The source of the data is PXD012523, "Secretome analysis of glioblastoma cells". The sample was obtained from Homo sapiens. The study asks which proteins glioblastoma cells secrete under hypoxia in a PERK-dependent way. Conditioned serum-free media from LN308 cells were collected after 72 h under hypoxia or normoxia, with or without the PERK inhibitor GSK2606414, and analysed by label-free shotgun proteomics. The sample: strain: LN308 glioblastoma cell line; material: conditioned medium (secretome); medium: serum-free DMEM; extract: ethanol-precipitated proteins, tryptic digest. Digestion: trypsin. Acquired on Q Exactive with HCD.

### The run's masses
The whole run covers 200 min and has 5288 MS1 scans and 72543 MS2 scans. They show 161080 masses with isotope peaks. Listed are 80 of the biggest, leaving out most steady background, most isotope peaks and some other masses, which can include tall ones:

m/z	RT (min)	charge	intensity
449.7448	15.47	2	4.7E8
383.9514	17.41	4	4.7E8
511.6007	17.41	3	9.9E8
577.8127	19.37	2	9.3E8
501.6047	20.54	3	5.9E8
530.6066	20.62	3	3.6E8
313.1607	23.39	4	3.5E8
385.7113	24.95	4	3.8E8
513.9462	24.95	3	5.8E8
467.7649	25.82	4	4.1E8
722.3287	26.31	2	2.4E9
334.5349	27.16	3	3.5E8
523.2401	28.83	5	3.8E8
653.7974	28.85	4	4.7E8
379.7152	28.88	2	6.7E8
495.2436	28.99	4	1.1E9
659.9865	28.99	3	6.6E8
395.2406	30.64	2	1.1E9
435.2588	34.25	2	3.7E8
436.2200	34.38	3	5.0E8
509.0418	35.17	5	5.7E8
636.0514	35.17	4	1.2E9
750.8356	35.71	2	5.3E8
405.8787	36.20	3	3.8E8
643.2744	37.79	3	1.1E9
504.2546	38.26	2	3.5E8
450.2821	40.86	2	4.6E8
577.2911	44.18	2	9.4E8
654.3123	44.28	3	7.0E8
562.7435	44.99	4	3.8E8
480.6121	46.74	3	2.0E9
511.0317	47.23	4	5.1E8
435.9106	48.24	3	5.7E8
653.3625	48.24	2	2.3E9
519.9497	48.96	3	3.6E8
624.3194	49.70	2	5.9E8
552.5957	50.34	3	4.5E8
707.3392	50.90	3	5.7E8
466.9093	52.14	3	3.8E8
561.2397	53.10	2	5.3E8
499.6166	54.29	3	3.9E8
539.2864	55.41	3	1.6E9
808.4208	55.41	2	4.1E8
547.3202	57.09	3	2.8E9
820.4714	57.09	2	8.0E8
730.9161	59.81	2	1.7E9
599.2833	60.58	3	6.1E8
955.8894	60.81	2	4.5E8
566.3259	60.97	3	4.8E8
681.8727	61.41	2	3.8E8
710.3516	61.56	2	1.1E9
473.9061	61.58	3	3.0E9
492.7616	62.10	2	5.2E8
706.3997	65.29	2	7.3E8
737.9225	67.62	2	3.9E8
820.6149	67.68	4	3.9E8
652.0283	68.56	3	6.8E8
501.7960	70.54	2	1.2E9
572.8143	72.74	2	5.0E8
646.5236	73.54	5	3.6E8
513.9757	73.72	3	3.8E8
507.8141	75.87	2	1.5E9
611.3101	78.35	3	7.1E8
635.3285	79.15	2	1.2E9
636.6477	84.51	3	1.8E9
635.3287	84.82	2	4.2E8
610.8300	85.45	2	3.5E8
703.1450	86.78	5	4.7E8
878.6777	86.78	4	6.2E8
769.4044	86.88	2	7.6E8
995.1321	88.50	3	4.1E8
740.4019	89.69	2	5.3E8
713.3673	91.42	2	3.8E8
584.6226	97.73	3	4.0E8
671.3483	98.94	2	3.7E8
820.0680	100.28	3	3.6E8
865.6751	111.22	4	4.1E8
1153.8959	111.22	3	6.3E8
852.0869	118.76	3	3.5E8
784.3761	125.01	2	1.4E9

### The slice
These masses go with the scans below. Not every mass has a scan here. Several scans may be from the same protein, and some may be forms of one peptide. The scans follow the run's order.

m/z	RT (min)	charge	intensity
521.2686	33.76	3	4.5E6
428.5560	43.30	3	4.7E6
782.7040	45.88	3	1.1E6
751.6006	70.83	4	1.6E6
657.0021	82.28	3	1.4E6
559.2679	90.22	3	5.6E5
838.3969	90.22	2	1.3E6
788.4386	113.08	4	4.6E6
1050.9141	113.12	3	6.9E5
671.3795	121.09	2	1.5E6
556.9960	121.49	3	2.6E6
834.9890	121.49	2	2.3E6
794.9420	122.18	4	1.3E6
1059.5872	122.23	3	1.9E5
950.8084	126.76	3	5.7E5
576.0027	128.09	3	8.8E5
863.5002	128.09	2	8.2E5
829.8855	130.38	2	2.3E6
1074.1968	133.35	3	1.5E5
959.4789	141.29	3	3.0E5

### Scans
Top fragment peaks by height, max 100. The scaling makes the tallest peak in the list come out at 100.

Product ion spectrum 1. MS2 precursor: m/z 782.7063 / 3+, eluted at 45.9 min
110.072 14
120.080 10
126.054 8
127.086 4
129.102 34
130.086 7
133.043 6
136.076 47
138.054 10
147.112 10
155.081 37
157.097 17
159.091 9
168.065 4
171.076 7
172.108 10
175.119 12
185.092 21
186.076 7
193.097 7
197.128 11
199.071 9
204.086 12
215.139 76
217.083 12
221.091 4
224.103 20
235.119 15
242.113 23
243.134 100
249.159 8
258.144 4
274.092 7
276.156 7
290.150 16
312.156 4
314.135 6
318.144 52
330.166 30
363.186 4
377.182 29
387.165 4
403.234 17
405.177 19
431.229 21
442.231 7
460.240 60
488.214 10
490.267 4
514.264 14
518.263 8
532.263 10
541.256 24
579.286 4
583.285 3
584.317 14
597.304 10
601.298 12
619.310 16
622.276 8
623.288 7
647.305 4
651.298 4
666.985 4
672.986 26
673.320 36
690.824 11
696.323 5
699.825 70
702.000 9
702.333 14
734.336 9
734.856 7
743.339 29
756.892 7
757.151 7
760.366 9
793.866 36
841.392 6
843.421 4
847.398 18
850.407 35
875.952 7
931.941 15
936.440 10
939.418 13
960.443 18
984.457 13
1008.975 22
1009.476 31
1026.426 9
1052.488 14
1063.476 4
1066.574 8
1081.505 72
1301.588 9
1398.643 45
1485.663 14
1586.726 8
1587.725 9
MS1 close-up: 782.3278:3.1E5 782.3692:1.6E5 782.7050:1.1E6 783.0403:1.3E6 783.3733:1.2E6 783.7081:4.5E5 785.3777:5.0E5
Fragment ions: 147.112 -> y1, 276.156 -> y2, 363.186 -> y3, 460.240 -> y4, 597.304 -> y5, 760.366 -> y6, 847.398 -> y7, 984.457 -> y8, 1081.505 -> y9, 541.256 -> y9++, 1301.588 -> y11, 651.298 -> y11++, 1398.643 -> y12, 699.825 -> y12++, 1485.663 -> y13, 743.339 -> y13++, 850.407 -> y15++, 931.941 -> y16++, 960.443 -> y17++, 1008.975 -> y18++, 672.986 -> y18+++, 1052.488 -> y19++, 702.000 -> y19+++, 243.134 -> b2, 330.166 -> b3, 647.305 -> b6, 1586.726 -> b15, 793.866 -> b15++, 129.102 -> y1-H2O, 130.086 -> y1-NH3, 258.144 -> y2-H2O, 442.231 -> y4-H2O, 579.286 -> y5-H2O, 290.150 -> y5-H2O++, 690.824 -> y12-H2O++, 734.336 -> y13-H2O++, 841.392 -> y15-H2O++, 312.156 -> b3-H2O, 843.421 -> b8-H2O, 215.139 -> a2, 619.310 -> a6, 127.086 -> internal PG-CO, 155.081 -> internal PG, 157.097 -> internal SP-CO, 185.092 -> internal SP, 193.097 -> internal GY-CO, 199.071 -> internal ES-H2O, 217.083 -> internal ES, 221.091 -> internal GY, 224.103 -> internal SPG-H2O, 235.119 -> internal PH, 242.113 -> internal SPG, 314.135 -> internal ESP, 318.144 -> internal PGY, 405.177 -> internal SPGY, 431.229 -> internal PGYL, 622.276 -> internal PHSYH, 110.072 -> H immonium, 136.076 -> Y immonium, 673.320 -> y18+++ iso1, 702.333 -> y19+++ iso1, 1009.476 -> y18++ iso1, 1587.725 -> b15 iso1
Best match: IESPGYLTSPGYPHSYHPSEK
Reliability: near certain

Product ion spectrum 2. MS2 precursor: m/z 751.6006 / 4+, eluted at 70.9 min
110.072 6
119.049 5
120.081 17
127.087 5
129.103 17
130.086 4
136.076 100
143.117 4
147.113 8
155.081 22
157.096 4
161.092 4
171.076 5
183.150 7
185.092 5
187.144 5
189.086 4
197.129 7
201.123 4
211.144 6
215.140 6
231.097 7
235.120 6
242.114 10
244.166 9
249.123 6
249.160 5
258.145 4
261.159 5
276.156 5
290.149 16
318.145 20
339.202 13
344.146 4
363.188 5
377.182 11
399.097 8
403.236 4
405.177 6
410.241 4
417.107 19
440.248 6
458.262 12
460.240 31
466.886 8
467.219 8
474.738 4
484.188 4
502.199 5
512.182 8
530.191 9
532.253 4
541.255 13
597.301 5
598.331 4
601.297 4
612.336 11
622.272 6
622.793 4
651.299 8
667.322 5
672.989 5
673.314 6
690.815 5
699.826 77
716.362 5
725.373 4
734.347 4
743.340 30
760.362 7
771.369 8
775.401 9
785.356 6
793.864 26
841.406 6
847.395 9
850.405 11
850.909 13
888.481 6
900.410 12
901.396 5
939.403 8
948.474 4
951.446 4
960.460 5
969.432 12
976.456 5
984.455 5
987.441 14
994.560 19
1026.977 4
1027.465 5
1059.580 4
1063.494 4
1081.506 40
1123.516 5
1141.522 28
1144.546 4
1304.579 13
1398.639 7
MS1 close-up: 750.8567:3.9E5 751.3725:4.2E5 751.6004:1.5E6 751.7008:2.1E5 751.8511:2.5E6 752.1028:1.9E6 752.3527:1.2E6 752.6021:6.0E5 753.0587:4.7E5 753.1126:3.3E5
Against scan 1, the neutral mass is about 657.28 Da heavier. The peaks in common include scan 1's y9, y9++, y11++, y12, y12++, y13++, y15++ and y18+++. Shifted by that mass: scan 1's b2 to 900.410 (b8 here), b3 to 987.441 (b9 here), b6 to 1304.579 (b12 here).
Fragment ions: 147.113 -> y1, 276.156 -> y2, 363.188 -> y3, 460.240 -> y4, 597.301 -> y5, 760.362 -> y6, 847.395 -> y7, 984.455 -> y8, 1081.506 -> y9, 541.255 -> y9++, 622.793 -> y10++, 651.299 -> y11++, 1398.639 -> y12, 699.826 -> y12++, 466.886 -> y12+++, 743.340 -> y13++, 793.864 -> y14++, 850.405 -> y15++, 672.989 -> y18+++, 417.107 -> b4, 530.191 -> b5, 771.369 -> b7, 900.410 -> b8, 987.441 -> b9, 1141.522 -> b11, 1304.579 -> b12, 129.103 -> y1-H2O, 130.086 -> y1-NH3, 258.145 -> y2-H2O, 290.149 -> y5-H2O++, 1063.494 -> y9-H2O, 532.253 -> y9-H2O++, 690.815 -> y12-H2O++, 785.356 -> y14-NH3++, 841.406 -> y15-H2O++, 951.446 -> y17-H2O++, 399.097 -> b4-H2O, 512.182 -> b5-H2O, 377.182 -> b7-H2O++, 969.432 -> b9-H2O, 1123.516 -> b11-H2O, 502.199 -> a5, 127.087 -> internal PG-CO, 155.081 -> internal PG, 157.096 -> internal SP-CO, 161.092 -> internal TS-CO, 171.076 -> internal TS-H2O, 185.092 -> internal SP, 187.144 -> internal TI-CO, 189.086 -> internal TS, 197.129 -> internal TI-H2O, 215.140 -> internal TI, 235.120 -> internal PH, 242.114 -> internal SPG, 318.145 -> internal PGY, 405.177 -> internal SPGY, 458.262 -> internal DTIK, 622.272 -> internal PHSYH, 110.072 -> H immonium, 136.076 -> Y immonium, 467.219 -> y12+++ iso1, 850.909 -> y15++ iso1
Best match: C[Pyro-carbamidomethyl]GDTIKIESPGYLTSPGYPHSYHPSEK
Reliability: likely

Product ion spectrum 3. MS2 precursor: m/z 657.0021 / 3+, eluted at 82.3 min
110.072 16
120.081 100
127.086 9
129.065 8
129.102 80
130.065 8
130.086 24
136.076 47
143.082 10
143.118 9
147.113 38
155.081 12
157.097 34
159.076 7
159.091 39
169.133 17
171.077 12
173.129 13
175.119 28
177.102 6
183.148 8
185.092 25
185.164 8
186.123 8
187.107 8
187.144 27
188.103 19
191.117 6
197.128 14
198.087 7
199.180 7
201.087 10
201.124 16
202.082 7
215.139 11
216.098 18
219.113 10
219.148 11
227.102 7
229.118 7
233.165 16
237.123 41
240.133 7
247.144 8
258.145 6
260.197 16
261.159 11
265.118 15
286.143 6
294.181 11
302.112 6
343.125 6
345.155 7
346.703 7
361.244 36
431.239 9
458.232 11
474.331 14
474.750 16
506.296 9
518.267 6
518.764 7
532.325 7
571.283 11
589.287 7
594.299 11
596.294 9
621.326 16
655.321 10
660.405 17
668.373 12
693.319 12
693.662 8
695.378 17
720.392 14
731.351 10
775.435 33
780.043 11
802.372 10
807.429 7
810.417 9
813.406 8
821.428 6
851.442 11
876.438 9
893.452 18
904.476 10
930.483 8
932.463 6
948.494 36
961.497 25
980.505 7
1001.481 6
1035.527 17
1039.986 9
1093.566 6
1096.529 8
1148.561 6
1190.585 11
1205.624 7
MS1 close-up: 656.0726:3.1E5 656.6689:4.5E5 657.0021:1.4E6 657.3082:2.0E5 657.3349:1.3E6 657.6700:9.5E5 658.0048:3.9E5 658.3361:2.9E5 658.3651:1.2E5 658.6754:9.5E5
Fragment ions: 147.113 -> y1, 260.197 -> y2, 361.244 -> y3, 474.331 -> y4, 660.405 -> y5, 775.435 -> y6, 904.476 -> y7, 961.497 -> y8, 265.118 -> b2, 506.296 -> b4, 621.326 -> b5, 720.392 -> b6, 807.429 -> b7, 129.102 -> y1-H2O, 130.086 -> y1-NH3, 188.103 -> b3-H2O++, 876.438 -> b8-H2O, 237.123 -> a2, 136.076 -> Y immonium, 159.091 -> W immonium
Best match: TYKIDVSSNGEDWITIK
Reliability: near certain

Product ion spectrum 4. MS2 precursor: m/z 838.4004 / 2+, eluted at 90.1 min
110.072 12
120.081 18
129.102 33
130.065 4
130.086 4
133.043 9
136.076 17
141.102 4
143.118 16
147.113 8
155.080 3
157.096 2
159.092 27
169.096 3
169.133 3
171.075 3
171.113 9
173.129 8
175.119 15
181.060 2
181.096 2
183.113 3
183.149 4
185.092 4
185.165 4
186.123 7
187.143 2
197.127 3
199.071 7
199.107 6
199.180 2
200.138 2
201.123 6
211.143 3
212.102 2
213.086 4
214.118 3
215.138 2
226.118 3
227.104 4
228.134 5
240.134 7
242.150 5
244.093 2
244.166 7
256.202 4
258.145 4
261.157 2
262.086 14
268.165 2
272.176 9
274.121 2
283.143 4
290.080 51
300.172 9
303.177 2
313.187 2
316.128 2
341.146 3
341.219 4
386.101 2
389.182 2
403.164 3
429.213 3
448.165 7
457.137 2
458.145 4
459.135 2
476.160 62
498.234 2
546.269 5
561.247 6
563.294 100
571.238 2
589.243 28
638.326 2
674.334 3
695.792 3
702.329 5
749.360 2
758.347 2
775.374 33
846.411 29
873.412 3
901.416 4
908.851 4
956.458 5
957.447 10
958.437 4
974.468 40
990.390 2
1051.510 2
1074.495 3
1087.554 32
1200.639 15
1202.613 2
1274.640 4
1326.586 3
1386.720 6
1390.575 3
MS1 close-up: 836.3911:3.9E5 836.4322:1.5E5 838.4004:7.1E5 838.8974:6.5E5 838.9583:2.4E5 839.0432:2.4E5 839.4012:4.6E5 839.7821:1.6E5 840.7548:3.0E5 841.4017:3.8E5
Fragment ions: 175.119 -> y1, 303.177 -> y2, 563.294 -> y4, 775.374 -> y6, 846.411 -> y7, 974.468 -> y8, 1087.554 -> y9, 1200.639 -> y10, 1386.720 -> y11, 290.080 -> b2, 476.160 -> b3, 589.243 -> b4, 702.329 -> b5, 901.416 -> b7, 546.269 -> y4-NH3, 758.347 -> y6-NH3, 956.458 -> y8-H2O, 957.447 -> y8-NH3, 458.145 -> b3-H2O, 571.238 -> b4-H2O, 133.043 -> a1, 262.086 -> a2, 448.165 -> a3, 561.247 -> a4, 674.334 -> a5, 141.102 -> internal AP-CO, 169.096 -> internal AP, 185.092 -> internal PD-CO, 213.086 -> internal PD, 242.150 -> internal IQ, 272.176 -> internal WL-CO, 300.172 -> internal WL, 313.187 -> internal IQA, 316.128 -> internal EW, 389.182 -> internal PYQ, 429.213 -> internal EWL, 136.076 -> Y immonium, 159.092 -> W immonium
Best match: C[Carbamidomethyl]EWLIQAPDPYQR
Reliability: near certain

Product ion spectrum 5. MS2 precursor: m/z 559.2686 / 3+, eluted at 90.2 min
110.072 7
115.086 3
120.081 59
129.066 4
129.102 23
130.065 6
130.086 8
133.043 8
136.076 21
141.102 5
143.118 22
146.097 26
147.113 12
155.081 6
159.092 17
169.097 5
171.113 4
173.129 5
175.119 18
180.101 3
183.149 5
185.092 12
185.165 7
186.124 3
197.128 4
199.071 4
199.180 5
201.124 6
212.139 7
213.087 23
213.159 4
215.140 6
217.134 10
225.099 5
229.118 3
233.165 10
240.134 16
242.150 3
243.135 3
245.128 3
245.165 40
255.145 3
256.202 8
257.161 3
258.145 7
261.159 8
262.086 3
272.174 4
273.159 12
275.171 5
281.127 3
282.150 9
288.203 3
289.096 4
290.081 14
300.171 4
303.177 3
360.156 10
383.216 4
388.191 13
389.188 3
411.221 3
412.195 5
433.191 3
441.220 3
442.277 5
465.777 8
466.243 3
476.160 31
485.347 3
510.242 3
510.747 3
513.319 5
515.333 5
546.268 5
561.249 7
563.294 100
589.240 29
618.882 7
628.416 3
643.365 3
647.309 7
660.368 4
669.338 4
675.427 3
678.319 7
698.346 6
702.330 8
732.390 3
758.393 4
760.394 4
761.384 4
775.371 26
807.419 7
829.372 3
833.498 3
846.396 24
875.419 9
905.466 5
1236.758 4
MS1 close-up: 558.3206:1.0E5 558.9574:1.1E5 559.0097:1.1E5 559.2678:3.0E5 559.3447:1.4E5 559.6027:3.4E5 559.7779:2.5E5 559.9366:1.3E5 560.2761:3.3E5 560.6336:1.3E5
The same neutral mass as scan 4, at another charge and at about the same time. Shared peaks include scan 4's b2, b3, b4, b5, y1, y2, y4 and y6.
Fragment ions: 175.119 -> y1, 303.177 -> y2, 466.243 -> y3, 563.294 -> y4, 282.150 -> y4++, 678.319 -> y5, 775.371 -> y6, 388.191 -> y6++, 758.393 -> y12++, 290.081 -> b2, 476.160 -> b3, 589.240 -> b4, 702.330 -> b5, 546.268 -> y4-NH3, 829.372 -> y7-NH3, 133.043 -> a1, 262.086 -> a2, 561.249 -> a4, 136.076 -> Y immonium, 159.092 -> W immonium
Best match: C[Carbamidomethyl]EWLIQAPDPYQR
Reliability: near certain

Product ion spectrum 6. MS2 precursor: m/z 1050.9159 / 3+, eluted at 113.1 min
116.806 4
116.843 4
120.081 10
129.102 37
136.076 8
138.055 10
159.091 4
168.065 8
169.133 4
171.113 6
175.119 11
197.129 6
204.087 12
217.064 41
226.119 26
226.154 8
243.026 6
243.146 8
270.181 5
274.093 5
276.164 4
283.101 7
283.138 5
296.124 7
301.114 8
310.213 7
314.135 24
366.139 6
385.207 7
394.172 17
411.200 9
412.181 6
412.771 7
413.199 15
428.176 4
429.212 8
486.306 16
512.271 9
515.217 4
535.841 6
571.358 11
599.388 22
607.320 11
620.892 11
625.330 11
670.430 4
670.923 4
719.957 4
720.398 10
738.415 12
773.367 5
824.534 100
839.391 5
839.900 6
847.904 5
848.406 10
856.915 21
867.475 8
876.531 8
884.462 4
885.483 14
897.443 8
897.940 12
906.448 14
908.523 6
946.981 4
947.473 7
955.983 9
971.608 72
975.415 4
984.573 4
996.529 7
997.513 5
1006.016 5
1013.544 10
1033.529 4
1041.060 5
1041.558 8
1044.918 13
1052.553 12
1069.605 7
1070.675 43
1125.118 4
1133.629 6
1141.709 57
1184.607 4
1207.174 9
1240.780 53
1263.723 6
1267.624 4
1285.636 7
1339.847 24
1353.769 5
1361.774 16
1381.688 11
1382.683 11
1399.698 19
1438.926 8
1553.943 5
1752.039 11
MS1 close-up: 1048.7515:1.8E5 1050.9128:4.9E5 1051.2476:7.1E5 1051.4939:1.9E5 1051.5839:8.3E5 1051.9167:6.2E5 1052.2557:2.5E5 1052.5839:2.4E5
Fragment ions: 175.119 -> y1, 276.164 -> y2, 599.388 -> y5, 824.534 -> y7, 412.771 -> y7++, 971.608 -> y8, 486.306 -> y8++, 1070.675 -> y9, 535.841 -> y9++, 1141.709 -> y10, 571.358 -> y10++, 1240.780 -> y11, 620.892 -> y11++, 1339.847 -> y12, 670.430 -> y12++, 1438.926 -> y13, 719.957 -> y13++, 1553.943 -> y14, 1752.039 -> y16, 876.531 -> y16++, 1069.605 -> y20++, 1133.629 -> y21++, 1207.174 -> y22++, 1361.774 -> y25++, 301.114 -> b3, 429.212 -> b4, 625.330 -> b6, 738.415 -> b7, 885.483 -> b8, 1013.544 -> b9, 1184.607 -> b11, 1399.698 -> b13, 856.915 -> b16++, 906.448 -> b17++, 955.983 -> b18++, 1125.118 -> y21-NH3++, 283.101 -> b3-H2O, 411.200 -> b4-H2O, 412.181 -> b4-NH3, 607.320 -> b6-H2O, 720.398 -> b7-H2O, 867.475 -> b8-H2O, 1052.553 -> b10-H2O, 1381.688 -> b13-H2O, 1382.683 -> b13-NH3, 847.904 -> b16-H2O++, 848.406 -> b16-NH3++, 897.443 -> b17-H2O++, 897.940 -> b17-NH3++, 946.981 -> b18-H2O++, 947.473 -> b18-NH3++, 1044.918 -> precursor-H2O+++, 169.133 -> internal PV-CO, 171.113 -> internal VA, 197.129 -> internal PV, 226.154 -> internal KP, 243.146 -> internal NK, 270.181 -> internal VVA, 296.124 -> internal PTD-H2O, 310.213 -> internal PVL, 314.135 -> internal PTD, 428.176 -> internal NPTD, 512.271 -> internal PTDVV, 120.081 -> F immonium
Best match: EGNKPVLFQGNTNPTDVVVAVFPKPLITR
Reliability: near certain

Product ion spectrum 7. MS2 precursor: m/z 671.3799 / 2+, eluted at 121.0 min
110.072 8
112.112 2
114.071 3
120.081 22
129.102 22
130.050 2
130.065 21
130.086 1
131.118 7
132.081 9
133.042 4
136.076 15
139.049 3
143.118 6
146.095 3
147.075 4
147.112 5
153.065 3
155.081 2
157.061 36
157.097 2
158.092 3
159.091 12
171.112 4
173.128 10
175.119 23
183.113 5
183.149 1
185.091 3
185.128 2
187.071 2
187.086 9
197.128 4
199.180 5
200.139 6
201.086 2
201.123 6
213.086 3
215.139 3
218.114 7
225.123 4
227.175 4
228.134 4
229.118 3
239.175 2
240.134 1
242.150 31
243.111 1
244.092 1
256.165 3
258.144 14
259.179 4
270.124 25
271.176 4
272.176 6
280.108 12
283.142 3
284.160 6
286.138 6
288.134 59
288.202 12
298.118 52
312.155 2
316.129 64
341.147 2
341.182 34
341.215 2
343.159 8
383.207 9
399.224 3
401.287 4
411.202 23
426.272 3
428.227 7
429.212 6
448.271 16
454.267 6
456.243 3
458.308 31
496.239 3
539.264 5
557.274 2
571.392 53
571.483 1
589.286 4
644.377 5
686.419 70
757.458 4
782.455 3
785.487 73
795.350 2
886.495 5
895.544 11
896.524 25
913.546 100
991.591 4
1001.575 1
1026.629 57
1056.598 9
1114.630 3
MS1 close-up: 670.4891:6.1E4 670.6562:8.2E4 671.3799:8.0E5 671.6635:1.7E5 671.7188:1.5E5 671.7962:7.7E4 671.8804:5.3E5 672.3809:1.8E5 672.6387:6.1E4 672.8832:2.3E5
Fragment ions: 175.119 -> y1, 288.202 -> y2, 401.287 -> y3, 458.308 -> y4, 571.392 -> y5, 686.419 -> y6, 785.487 -> y7, 913.546 -> y8, 1026.629 -> y9, 316.129 -> b2, 429.212 -> b3, 557.274 -> b4, 158.092 -> y1-NH3, 271.176 -> y2-NH3, 896.524 -> y8-NH3, 448.271 -> y8-H2O++, 298.118 -> b2-H2O, 411.202 -> b3-H2O, 539.264 -> b4-H2O, 288.134 -> a2, 143.118 -> internal LG-CO, 171.112 -> internal LG, 199.180 -> internal LL-CO, 200.139 -> internal QV-CO, 201.123 -> internal DL-CO, 227.175 -> internal LL, 228.134 -> internal QV, 229.118 -> internal DL, 242.150 -> internal IQ, 286.138 -> internal DLG, 341.215 -> internal IQV, 343.159 -> internal QVD, 399.224 -> internal DLGL, 428.227 -> internal WIQ, 456.243 -> internal IQVD, 159.091 -> W immonium
Best match: EWIQVDLGLLR
Reliability: near certain

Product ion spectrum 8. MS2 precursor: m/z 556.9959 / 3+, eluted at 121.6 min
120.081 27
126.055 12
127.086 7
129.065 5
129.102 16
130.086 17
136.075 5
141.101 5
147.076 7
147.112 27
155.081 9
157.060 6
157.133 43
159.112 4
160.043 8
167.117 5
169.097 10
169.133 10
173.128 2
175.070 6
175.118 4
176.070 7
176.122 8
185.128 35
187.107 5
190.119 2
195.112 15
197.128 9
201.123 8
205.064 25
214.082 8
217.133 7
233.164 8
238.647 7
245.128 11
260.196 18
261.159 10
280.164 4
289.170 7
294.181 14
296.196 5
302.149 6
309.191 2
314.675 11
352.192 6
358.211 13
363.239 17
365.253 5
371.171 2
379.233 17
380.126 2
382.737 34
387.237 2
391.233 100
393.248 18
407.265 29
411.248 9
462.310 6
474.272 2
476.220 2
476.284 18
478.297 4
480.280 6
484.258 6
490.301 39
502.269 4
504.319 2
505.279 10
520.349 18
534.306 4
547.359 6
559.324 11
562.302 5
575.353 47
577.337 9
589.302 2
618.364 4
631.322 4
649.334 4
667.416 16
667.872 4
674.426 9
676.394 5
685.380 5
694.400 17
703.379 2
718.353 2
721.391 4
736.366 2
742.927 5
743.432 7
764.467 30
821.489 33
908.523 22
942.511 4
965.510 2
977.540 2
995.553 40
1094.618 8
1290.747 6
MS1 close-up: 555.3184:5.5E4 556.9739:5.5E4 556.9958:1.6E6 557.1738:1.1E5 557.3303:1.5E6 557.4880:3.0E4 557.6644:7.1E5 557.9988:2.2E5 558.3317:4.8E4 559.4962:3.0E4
Fragment ions: 147.112 -> y1, 260.196 -> y2, 407.265 -> y3, 520.349 -> y4, 667.416 -> y5, 764.467 -> y6, 382.737 -> y6++, 821.489 -> y7, 411.248 -> y7++, 908.523 -> y8, 995.553 -> y9, 1094.618 -> y10, 1290.747 -> y12, 694.400 -> y13++, 742.927 -> y14++, 185.128 -> b2, 379.233 -> b4, 476.284 -> b5, 575.353 -> b6, 674.426 -> b7, 129.102 -> y1-H2O, 130.086 -> y1-NH3, 977.540 -> y9-H2O, 167.117 -> b2-H2O, 157.133 -> a2, 547.359 -> a6, 127.086 -> internal GP-CO, 141.101 -> internal AP-CO, 147.076 -> internal SS-CO, 155.081 -> internal GP, 157.060 -> internal SS-H2O, 159.112 -> internal VS-CO, 169.097 -> internal AP, 169.133 -> internal PV-CO, 175.070 -> internal SS, 187.107 -> internal VS, 195.112 -> internal PP, 197.128 -> internal PV, 217.133 -> internal PF-CO, 233.164 -> internal FL-CO, 245.128 -> internal PF, 261.159 -> internal FL, 294.181 -> internal PPV, 296.196 -> internal PVV, 302.149 -> internal GPF, 358.211 -> internal PFL, 391.233 -> internal PPPV, 393.248 -> internal PPVV, 480.280 -> internal PPVVS, 490.301 -> internal PPPVV, 505.279 -> internal PFLF, 618.364 -> internal PFLFI, 120.081 -> F immonium, 743.432 -> y14++ iso1
Best match: IAPPPVVSSGPFLFIK
Reliability: near certain

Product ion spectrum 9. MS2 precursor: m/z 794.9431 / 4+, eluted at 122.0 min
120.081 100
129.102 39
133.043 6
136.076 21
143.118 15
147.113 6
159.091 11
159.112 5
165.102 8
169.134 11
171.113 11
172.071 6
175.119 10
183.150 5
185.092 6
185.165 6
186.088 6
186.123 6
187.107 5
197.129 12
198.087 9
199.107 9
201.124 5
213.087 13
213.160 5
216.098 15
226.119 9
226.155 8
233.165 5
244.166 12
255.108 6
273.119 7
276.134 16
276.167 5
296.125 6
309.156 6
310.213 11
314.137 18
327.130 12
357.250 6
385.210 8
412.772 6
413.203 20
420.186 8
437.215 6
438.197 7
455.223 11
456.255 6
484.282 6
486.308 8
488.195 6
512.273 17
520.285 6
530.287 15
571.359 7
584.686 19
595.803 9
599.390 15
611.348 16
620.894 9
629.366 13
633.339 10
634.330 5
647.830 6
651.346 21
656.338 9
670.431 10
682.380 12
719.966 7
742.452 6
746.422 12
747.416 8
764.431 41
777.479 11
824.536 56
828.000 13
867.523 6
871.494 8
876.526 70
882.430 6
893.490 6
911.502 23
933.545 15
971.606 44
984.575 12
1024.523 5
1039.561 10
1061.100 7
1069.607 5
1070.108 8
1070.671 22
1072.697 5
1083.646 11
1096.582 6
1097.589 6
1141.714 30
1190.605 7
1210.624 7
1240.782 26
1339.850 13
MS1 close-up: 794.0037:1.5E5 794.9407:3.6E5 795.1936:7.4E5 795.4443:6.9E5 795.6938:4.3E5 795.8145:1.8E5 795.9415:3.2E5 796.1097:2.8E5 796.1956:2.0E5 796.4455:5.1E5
Relative to scan 6, this peptide measures about 26.02 Da heavier. Shared peaks include that scan's y10++, y11, y11++, y12, y12++, y13++, y16++ and y20++. Shifted by that mass: scan 6's b3 to 327.130, b4 to 455.223, b6 to 651.346, b7 to 764.431, b8 to 911.502.
Fragment ions: 175.119 -> y1, 276.167 -> y2, 599.390 -> y5, 824.536 -> y7, 412.772 -> y7++, 971.606 -> y8, 486.308 -> y8++, 1070.671 -> y9, 1141.714 -> y10, 571.359 -> y10++, 1240.782 -> y11, 620.894 -> y11++, 1339.850 -> y12, 670.431 -> y12++, 719.966 -> y13++, 777.479 -> y14++, 828.000 -> y15++, 876.526 -> y16++, 584.686 -> y16+++, 933.545 -> y17++, 1069.607 -> y20++, 213.087 -> b2, 327.130 -> b3, 455.223 -> b4, 651.346 -> b6, 764.431 -> b7, 911.502 -> b8, 456.255 -> b8++, 1039.561 -> b9, 520.285 -> b9++, 1096.582 -> b10, 1210.624 -> b11, 656.338 -> b12++, 186.123 -> y3-H2O++, 867.523 -> y16-H2O++, 1061.100 -> y20-NH3++, 437.215 -> b4-H2O, 438.197 -> b4-NH3, 633.339 -> b6-H2O, 746.422 -> b7-H2O, 893.490 -> b8-H2O, 647.830 -> b12-NH3++, 185.092 -> a2, 143.118 -> internal VA-CO, 169.134 -> internal PV-CO, 171.113 -> internal VA, 172.071 -> internal GN, 185.165 -> internal VL-CO, 186.088 -> internal QG, 197.129 -> internal PV, 198.087 -> internal NT-H2O, 199.107 -> internal PT, 213.160 -> internal VL, 216.098 -> internal NT, 226.155 -> internal KP, 255.108 -> internal GNT-H2O, 273.119 -> internal GNT, 276.134 -> internal FQ, 296.125 -> internal PTD-H2O, 310.213 -> internal PVL, 314.137 -> internal PTD, 413.203 -> internal PTDV, 512.273 -> internal PTDVV, 120.081 -> F immonium, 1070.108 -> y20++ iso1, 1097.589 -> b10 iso1
Best match: [Delta:H(2)C(2)]-EGNKPVLFQGNTNPTDVVVAVFPKPLITR
Reliability: very likely

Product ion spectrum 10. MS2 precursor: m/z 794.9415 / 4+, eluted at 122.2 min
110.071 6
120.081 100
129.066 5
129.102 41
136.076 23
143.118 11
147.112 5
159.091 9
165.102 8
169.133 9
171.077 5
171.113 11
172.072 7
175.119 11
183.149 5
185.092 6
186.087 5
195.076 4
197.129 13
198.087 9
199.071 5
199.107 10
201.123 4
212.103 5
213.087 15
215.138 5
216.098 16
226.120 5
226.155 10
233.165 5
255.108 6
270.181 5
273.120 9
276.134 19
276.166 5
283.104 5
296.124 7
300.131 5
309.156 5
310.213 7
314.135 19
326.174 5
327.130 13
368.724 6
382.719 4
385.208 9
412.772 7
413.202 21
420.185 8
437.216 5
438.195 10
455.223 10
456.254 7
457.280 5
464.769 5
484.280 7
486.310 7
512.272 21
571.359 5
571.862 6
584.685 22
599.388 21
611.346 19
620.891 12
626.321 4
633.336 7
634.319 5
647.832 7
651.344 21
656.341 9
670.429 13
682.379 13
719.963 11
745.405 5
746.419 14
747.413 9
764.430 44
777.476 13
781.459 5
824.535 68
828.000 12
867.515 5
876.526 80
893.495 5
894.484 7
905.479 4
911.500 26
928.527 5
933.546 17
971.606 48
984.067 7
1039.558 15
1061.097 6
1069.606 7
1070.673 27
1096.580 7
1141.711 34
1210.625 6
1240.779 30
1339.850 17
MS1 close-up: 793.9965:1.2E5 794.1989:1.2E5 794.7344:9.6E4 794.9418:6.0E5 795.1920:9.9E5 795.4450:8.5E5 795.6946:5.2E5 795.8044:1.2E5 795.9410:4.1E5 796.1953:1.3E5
Same precursor as scan 9 and at about the same time. The peaks in common include scan 9's y12++, y13++, y14++, y15++, y16++, y16+++, y17++ and y20++.
Fragment ions: 175.119 -> y1, 276.166 -> y2, 599.388 -> y5, 824.535 -> y7, 412.772 -> y7++, 971.606 -> y8, 486.310 -> y8++, 1070.673 -> y9, 1141.711 -> y10, 571.359 -> y10++, 1240.779 -> y11, 620.891 -> y11++, 1339.850 -> y12, 670.429 -> y12++, 719.963 -> y13++, 777.476 -> y14++, 828.000 -> y15++, 876.526 -> y16++, 584.685 -> y16+++, 933.546 -> y17++, 984.067 -> y18++, 1069.606 -> y20++, 213.087 -> b2, 327.130 -> b3, 455.223 -> b4, 651.344 -> b6, 326.174 -> b6++, 764.430 -> b7, 382.719 -> b7++, 911.500 -> b8, 456.254 -> b8++, 1039.558 -> b9, 1096.580 -> b10, 1210.625 -> b11, 656.341 -> b12++, 867.515 -> y16-H2O++, 1061.097 -> y20-NH3++, 195.076 -> b2-H2O, 437.216 -> b4-H2O, 438.195 -> b4-NH3, 633.336 -> b6-H2O, 634.319 -> b6-NH3, 746.419 -> b7-H2O, 747.413 -> b7-NH3, 893.495 -> b8-H2O, 647.832 -> b12-NH3++, 185.092 -> a2, 143.118 -> internal VA-CO, 169.133 -> internal PV-CO, 171.113 -> internal VA, 172.072 -> internal GN, 186.087 -> internal QG, 197.129 -> internal PV, 198.087 -> internal NT-H2O, 199.107 -> internal PT, 212.103 -> internal NP, 215.138 -> internal IT, 216.098 -> internal NT, 226.155 -> internal KP, 255.108 -> internal GNT-H2O, 270.181 -> internal VVA, 273.120 -> internal GNT, 276.134 -> internal FQ, 296.124 -> internal PTD-H2O, 300.131 -> internal QGN, 310.213 -> internal PVL, 314.135 -> internal PTD, 413.202 -> internal PTDV, 457.280 -> internal PVLF, 512.272 -> internal PTDVV, 120.081 -> F immonium, 571.862 -> y10++ iso1
Best match: [Delta:H(2)C(2)]-EGNKPVLFQGNTNPTDVVVAVFPKPLITR
Reliability: likely

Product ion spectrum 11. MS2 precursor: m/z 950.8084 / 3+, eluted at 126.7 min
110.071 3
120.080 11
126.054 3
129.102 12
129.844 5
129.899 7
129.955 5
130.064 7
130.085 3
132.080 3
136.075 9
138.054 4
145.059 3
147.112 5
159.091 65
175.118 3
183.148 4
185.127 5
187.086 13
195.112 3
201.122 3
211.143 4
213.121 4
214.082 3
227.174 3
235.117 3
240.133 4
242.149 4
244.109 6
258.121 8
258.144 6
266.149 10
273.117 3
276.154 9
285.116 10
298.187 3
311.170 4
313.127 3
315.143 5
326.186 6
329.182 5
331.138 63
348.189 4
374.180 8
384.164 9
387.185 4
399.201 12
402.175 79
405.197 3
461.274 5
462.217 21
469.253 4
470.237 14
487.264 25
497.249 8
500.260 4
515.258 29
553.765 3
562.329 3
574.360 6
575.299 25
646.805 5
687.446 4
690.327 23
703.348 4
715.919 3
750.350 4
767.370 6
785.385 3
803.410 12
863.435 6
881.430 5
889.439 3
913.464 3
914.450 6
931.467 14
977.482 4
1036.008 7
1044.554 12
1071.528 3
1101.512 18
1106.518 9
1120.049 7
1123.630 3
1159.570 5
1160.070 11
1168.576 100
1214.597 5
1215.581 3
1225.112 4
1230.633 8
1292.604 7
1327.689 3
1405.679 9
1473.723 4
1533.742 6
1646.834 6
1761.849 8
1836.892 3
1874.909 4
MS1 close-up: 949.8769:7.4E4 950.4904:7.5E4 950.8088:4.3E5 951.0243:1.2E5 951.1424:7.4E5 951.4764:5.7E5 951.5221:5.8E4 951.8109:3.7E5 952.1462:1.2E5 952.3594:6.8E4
Fragment ions: 147.112 -> y1, 276.154 -> y2, 405.197 -> y3, 462.217 -> y4, 575.299 -> y5, 690.327 -> y6, 803.410 -> y7, 931.467 -> y8, 1044.554 -> y9, 1230.633 -> y10, 1473.723 -> y12, 1836.892 -> y15, 1036.008 -> y17++, 1071.528 -> y18++, 1120.049 -> y19++, 1168.576 -> y20++, 1225.112 -> y21++, 145.059 -> b2, 331.138 -> b3, 402.175 -> b4, 515.258 -> b5, 129.102 -> y1-H2O, 130.085 -> y1-NH3, 258.144 -> y2-H2O, 387.185 -> y3-H2O, 913.464 -> y8-H2O, 914.450 -> y8-NH3, 785.385 -> y13-NH3++, 1159.570 -> y20-H2O++, 1160.070 -> y20-NH3++, 313.127 -> b3-H2O, 384.164 -> b4-H2O, 497.249 -> b5-H2O, 1214.597 -> b22-H2O++, 374.180 -> a4, 487.264 -> a5, 183.148 -> internal LP-CO, 185.127 -> internal AL, 195.112 -> internal PP, 211.143 -> internal LP, 235.117 -> internal PH, 242.149 -> internal LQ, 244.109 -> internal GW, 258.121 -> internal WA, 266.149 -> internal PPA, 315.143 -> internal GWA, 500.260 -> internal PPAPH, 110.071 -> H immonium, 136.075 -> Y immonium, 159.091 -> W immonium
Best match: SGWALPPAPHSYINEWLQIDLGEEK
Reliability: near certain

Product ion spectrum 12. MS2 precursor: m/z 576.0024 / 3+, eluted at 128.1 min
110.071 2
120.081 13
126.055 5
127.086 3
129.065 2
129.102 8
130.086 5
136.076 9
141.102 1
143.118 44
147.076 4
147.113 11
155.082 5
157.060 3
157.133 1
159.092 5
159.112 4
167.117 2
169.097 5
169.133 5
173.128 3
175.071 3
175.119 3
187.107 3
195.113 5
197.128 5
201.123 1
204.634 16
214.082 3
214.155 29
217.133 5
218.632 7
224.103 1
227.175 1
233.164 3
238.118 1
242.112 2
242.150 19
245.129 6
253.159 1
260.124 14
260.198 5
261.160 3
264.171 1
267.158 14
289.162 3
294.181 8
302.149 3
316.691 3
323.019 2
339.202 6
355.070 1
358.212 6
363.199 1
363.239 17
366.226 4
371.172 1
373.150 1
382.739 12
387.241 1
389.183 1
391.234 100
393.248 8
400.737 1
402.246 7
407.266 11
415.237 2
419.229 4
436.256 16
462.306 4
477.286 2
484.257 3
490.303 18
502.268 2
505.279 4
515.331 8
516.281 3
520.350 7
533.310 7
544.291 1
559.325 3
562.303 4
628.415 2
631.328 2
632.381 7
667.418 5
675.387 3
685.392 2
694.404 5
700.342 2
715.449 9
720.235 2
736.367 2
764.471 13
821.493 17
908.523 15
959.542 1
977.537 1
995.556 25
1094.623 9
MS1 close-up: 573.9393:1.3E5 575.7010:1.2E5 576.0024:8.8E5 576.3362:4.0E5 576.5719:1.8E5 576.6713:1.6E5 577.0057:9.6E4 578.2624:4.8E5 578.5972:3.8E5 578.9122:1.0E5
Relative to scan 8, the neutral mass is about 57.02 Da heavier. Recurring here: that scan's y5, y6, y6++, y7, y8, y9, y10 and y13++. Shifted by that mass: that scan's b2 to 242.150, b4 to 436.256, b5 to 533.310, b6 to 632.381.
Fragment ions: 147.113 -> y1, 260.198 -> y2, 407.266 -> y3, 520.350 -> y4, 667.418 -> y5, 764.471 -> y6, 382.739 -> y6++, 821.493 -> y7, 908.523 -> y8, 995.556 -> y9, 1094.623 -> y10, 694.404 -> y13++, 242.150 -> b2, 339.202 -> b3, 436.256 -> b4, 533.310 -> b5, 632.381 -> b6, 129.102 -> y1-H2O, 130.086 -> y1-NH3, 977.537 -> y9-H2O, 685.392 -> y13-H2O++, 143.118 -> a1, 214.155 -> a2, 127.086 -> internal GP-CO, 141.102 -> internal AP-CO, 147.076 -> internal SS-CO, 155.082 -> internal GP, 157.060 -> internal SS-H2O, 159.112 -> internal VS-CO, 167.117 -> internal PP-CO, 169.097 -> internal AP, 169.133 -> internal PV-CO, 175.071 -> internal SS, 187.107 -> internal VS, 195.113 -> internal PP, 197.128 -> internal PV, 217.133 -> internal PF-CO, 224.103 -> internal SGP-H2O, 233.164 -> internal FL-CO, 242.112 -> internal SGP, 245.129 -> internal PF, 261.160 -> internal FL, 294.181 -> internal PPV, 302.149 -> internal GPF, 358.212 -> internal PFL, 389.183 -> internal SGPF, 391.234 -> internal PPPV, 393.248 -> internal PPVV, 415.237 -> internal GPFL, 490.303 -> internal PPPVV, 505.279 -> internal PFLF, 120.081 -> F immonium
Best match: [Carbamidomethyl]-IAPPPVVSSGPFLFIK
Reliability: likely

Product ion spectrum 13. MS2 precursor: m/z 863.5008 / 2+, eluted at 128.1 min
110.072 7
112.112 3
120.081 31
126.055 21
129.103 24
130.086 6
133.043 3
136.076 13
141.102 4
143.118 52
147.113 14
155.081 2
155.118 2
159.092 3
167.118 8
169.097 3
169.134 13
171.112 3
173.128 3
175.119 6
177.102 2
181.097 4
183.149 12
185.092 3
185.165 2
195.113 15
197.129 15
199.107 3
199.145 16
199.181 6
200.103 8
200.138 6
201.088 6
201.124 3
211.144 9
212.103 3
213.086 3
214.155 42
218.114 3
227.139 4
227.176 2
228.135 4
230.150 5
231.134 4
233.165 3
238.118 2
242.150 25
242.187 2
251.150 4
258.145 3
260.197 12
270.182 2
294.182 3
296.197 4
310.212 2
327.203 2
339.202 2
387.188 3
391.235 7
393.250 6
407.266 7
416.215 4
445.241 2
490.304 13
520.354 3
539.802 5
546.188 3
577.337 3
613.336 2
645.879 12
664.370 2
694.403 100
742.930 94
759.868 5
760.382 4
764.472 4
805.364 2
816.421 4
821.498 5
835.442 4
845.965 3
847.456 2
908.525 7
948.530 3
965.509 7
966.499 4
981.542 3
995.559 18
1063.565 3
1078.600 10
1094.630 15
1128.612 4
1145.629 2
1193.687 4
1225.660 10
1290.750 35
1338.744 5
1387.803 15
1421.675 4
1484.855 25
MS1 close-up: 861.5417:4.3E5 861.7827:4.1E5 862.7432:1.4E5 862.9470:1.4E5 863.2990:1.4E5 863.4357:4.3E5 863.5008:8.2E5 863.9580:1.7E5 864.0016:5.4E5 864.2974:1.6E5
Compared with scan 8, this peptide measures about 57.02 Da heavier. Recurring here: that scan's y6, y7, y8, y9, y10, y12, y13++ and y14++. Moved by the same mass: scan 8's b2 to 242.150.
Fragment ions: 147.113 -> y1, 260.197 -> y2, 407.266 -> y3, 520.354 -> y4, 764.472 -> y6, 821.498 -> y7, 908.525 -> y8, 995.559 -> y9, 1094.630 -> y10, 1193.687 -> y11, 1290.750 -> y12, 645.879 -> y12++, 1387.803 -> y13, 694.403 -> y13++, 1484.855 -> y14, 742.930 -> y14++, 171.112 -> b1, 242.150 -> b2, 339.202 -> b3, 129.103 -> y1-H2O, 130.086 -> y1-NH3, 242.187 -> y2-H2O, 143.118 -> a1, 214.155 -> a2, 141.102 -> internal AP-CO, 155.081 -> internal GP, 167.118 -> internal PP-CO, 169.097 -> internal AP, 169.134 -> internal PV-CO, 195.113 -> internal PP, 197.129 -> internal PV, 199.145 -> internal VV, 294.182 -> internal PPV, 296.197 -> internal PVV, 391.235 -> internal PPPV, 393.250 -> internal PPVV, 490.304 -> internal PPPVV, 577.337 -> internal PPPVVS, 120.081 -> F immonium
Best match: [Carbamidomethyl]-IAPPPVVSSGPFLFIK
Reliability: very likely

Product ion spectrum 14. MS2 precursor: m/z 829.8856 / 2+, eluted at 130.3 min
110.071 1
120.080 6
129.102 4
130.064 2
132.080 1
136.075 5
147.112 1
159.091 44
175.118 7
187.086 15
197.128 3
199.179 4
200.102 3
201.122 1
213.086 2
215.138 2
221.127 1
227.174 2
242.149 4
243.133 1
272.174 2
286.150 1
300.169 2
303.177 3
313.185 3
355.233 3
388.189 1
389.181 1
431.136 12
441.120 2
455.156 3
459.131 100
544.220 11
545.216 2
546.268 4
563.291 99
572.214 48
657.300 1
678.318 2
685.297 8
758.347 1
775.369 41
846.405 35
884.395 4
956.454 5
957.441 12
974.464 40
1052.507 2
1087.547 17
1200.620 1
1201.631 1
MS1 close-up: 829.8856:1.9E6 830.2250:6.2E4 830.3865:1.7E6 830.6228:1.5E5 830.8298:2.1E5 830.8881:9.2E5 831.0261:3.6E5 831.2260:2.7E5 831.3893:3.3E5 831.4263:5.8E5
Compared with scan 5, the neutral mass is about 17.03 Da lighter. Shared peaks include that scan's y1, y2, y4, y5, y6 and y6++. Shifted by that mass: scan 5's b3 to 459.131, b4 to 572.214, b5 to 685.297.
Fragment ions: 175.118 -> y1, 303.177 -> y2, 563.291 -> y4, 678.318 -> y5, 775.369 -> y6, 388.189 -> y6++, 846.405 -> y7, 974.464 -> y8, 1087.547 -> y9, 1200.620 -> y10, 459.131 -> b3, 572.214 -> b4, 685.297 -> b5, 884.395 -> b7, 286.150 -> y2-NH3, 546.268 -> y4-NH3, 758.347 -> y6-NH3, 956.454 -> y8-H2O, 957.441 -> y8-NH3, 441.120 -> b3-H2O, 431.136 -> a3, 544.220 -> a4, 657.300 -> a5, 199.179 -> internal LI-CO, 200.102 -> internal QA, 213.086 -> internal PD, 227.174 -> internal LI, 242.149 -> internal IQ, 272.174 -> internal WL-CO, 300.169 -> internal WL, 313.185 -> internal IQA, 355.233 -> internal LIQ, 389.181 -> internal PYQ, 136.075 -> Y immonium, 159.091 -> W immonium, 1201.631 -> y10 iso1
Best match: C[Pyro-carbamidomethyl]EWLIQAPDPYQR
Reliability: likely

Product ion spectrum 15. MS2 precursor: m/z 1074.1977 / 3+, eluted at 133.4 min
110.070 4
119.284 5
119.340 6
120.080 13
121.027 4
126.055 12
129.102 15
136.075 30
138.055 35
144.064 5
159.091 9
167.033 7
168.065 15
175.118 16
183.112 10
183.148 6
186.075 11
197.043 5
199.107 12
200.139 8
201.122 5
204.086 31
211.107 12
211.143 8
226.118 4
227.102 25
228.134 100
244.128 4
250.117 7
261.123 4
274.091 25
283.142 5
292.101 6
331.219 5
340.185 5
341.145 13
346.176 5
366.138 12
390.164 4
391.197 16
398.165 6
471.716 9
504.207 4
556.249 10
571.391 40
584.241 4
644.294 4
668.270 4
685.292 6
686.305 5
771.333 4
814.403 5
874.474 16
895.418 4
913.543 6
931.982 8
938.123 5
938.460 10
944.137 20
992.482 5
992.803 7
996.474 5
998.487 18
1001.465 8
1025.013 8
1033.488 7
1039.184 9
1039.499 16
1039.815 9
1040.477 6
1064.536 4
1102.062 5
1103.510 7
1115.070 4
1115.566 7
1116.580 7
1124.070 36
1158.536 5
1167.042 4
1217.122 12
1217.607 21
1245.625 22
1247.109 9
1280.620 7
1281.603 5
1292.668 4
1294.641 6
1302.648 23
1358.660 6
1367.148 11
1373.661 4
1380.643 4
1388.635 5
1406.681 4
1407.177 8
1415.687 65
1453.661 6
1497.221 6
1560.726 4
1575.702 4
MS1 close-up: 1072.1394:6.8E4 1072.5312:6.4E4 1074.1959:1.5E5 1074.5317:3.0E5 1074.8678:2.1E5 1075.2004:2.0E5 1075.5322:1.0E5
Compared with scan 7, this peptide measures about 1878.83 Da heavier. Shared peaks include scan 7's y1, y5 and y8.
Fragment ions: 175.118 -> y1, 571.391 -> y5, 913.543 -> y8, 874.474 -> y14++, 931.982 -> y15++, 1025.013 -> y17++, 1124.070 -> y19++, 1245.625 -> y21++, 1302.648 -> y22++, 1415.687 -> y24++, 1497.221 -> y25++, 998.487 -> y25+++, 228.134 -> b2, 391.197 -> b3, 1064.536 -> y18-H2O++, 1115.070 -> y19-H2O++, 1115.566 -> y19-NH3++, 1358.660 -> y23-NH3++, 1406.681 -> y24-H2O++, 1407.177 -> y24-NH3++, 211.107 -> b2-NH3, 771.333 -> b7-NH3, 200.139 -> a2, 199.107 -> internal TP, 227.102 -> internal PE, 261.123 -> internal YP, 341.145 -> internal PEN, 390.164 -> internal YPE, 398.165 -> internal PENG, 504.207 -> internal NYPE, 584.241 -> internal PENGW, 685.292 -> internal PENGWT, 136.075 -> Y immonium, 159.091 -> W immonium
Best match: LNYPENGWTPGEDSYREWIQVDLGLLR
Reliability: near certain

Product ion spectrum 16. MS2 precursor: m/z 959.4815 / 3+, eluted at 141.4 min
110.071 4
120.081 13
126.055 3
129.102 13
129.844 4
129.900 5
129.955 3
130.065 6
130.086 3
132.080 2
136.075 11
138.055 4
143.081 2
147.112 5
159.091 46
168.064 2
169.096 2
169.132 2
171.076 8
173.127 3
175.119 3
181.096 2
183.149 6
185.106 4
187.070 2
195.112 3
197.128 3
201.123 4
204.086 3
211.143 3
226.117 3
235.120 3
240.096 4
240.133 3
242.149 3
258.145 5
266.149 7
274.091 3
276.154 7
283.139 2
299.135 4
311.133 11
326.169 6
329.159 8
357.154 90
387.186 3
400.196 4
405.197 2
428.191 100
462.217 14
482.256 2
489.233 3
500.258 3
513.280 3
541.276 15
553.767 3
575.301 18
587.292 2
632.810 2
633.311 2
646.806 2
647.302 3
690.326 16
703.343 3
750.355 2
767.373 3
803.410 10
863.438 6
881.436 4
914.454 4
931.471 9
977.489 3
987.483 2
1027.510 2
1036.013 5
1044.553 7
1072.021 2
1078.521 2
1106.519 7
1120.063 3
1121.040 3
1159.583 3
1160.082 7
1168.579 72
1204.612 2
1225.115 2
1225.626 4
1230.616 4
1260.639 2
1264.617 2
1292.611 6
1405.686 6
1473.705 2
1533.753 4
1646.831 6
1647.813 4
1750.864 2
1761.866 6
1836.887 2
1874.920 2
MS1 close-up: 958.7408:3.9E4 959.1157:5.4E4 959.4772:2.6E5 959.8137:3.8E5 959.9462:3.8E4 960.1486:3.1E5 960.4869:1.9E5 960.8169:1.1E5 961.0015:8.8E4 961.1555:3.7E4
Against scan 11, the neutral mass is about 26.02 Da heavier. Shared peaks include that scan's y7, y8, y9, y12, y15, y17++, y20++ and y21++. Shifted by that mass: scan 11's b2 to 171.076, b3 to 357.154, b4 to 428.191, b5 to 541.276.
Fragment ions: 147.112 -> y1, 276.154 -> y2, 405.197 -> y3, 462.217 -> y4, 575.301 -> y5, 690.326 -> y6, 803.410 -> y7, 931.471 -> y8, 1044.553 -> y9, 1473.705 -> y12, 1836.887 -> y15, 987.483 -> y16++, 1036.013 -> y17++, 1168.579 -> y20++, 1225.115 -> y21++, 1260.639 -> y22++, 171.076 -> b2, 357.154 -> b3, 428.191 -> b4, 541.276 -> b5, 129.102 -> y1-H2O, 130.086 -> y1-NH3, 258.145 -> y2-H2O, 387.186 -> y3-H2O, 1159.583 -> y20-H2O++, 143.081 -> a2, 329.159 -> a3, 400.196 -> a4, 513.280 -> a5, 169.096 -> internal PA, 183.149 -> internal LP-CO, 187.070 -> internal GE, 195.112 -> internal PP, 211.143 -> internal LP, 235.120 -> internal PH, 242.149 -> internal LQ, 266.149 -> internal PPA, 500.258 -> internal PPAPH, 587.292 -> internal PPAPHS, 110.071 -> H immonium, 136.075 -> Y immonium, 159.091 -> W immonium, 1160.082 -> y20-H2O++ iso1, 1225.626 -> y21++ iso1
Best match: [Delta:H(2)C(2)]-SGWALPPAPHSYINEWLQIDLGEEK
Reliability: very likely

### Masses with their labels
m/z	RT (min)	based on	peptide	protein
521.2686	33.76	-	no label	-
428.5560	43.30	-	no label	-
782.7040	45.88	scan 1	IESPGYLTSPGYPHSYHPSEK	NRP1
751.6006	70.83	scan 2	C[Pyro-carbamidomethyl]GDTIKIESPGYLTSPGYPHSYHPSEK (uncertain)	NRP1, if the peptide is right
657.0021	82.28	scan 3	TYKIDVSSNGEDWITIK	NRP1
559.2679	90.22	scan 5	C[Carbamidomethyl]EWLIQAPDPYQR	NRP1
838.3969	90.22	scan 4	C[Carbamidomethyl]EWLIQAPDPYQR	NRP1
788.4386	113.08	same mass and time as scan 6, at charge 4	EGNKPVLFQGNTNPTDVVVAVFPKPLITR	NRP1
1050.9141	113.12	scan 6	EGNKPVLFQGNTNPTDVVVAVFPKPLITR	NRP1
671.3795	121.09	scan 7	EWIQVDLGLLR	NRP1
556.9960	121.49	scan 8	IAPPPVVSSGPFLFIK	NRP1
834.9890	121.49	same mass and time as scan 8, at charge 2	IAPPPVVSSGPFLFIK	NRP1
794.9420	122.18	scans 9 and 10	[Delta:H(2)C(2)]-EGNKPVLFQGNTNPTDVVVAVFPKPLITR	NRP1
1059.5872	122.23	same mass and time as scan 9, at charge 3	[Delta:H(2)C(2)]-EGNKPVLFQGNTNPTDVVVAVFPKPLITR	NRP1
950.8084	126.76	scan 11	SGWALPPAPHSYINEWLQIDLGEEK	NRP1
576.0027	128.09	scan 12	[Carbamidomethyl]-IAPPPVVSSGPFLFIK (uncertain)	NRP1, if the peptide is right
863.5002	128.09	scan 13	[Carbamidomethyl]-IAPPPVVSSGPFLFIK	NRP1
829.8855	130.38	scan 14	C[Pyro-carbamidomethyl]EWLIQAPDPYQR (uncertain)	NRP1, if the peptide is right
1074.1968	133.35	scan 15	LNYPENGWTPGEDSYREWIQVDLGLLR	NRP1
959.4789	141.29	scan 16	[Delta:H(2)C(2)]-SGWALPPAPHSYINEWLQIDLGEEK	NRP1

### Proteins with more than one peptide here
- Scans 1, 3, 4, 5, 6, 7, 8, 9, 11, 13, 15 and 16: 8 peptides of Neuropilin-1 (NRP1, O14786). These scans cover residues 33-66, 107-122, 308-334, 357-402 and 469-493 of its 923 residues. Scans 2, 10, 12 and 14 may belong here too.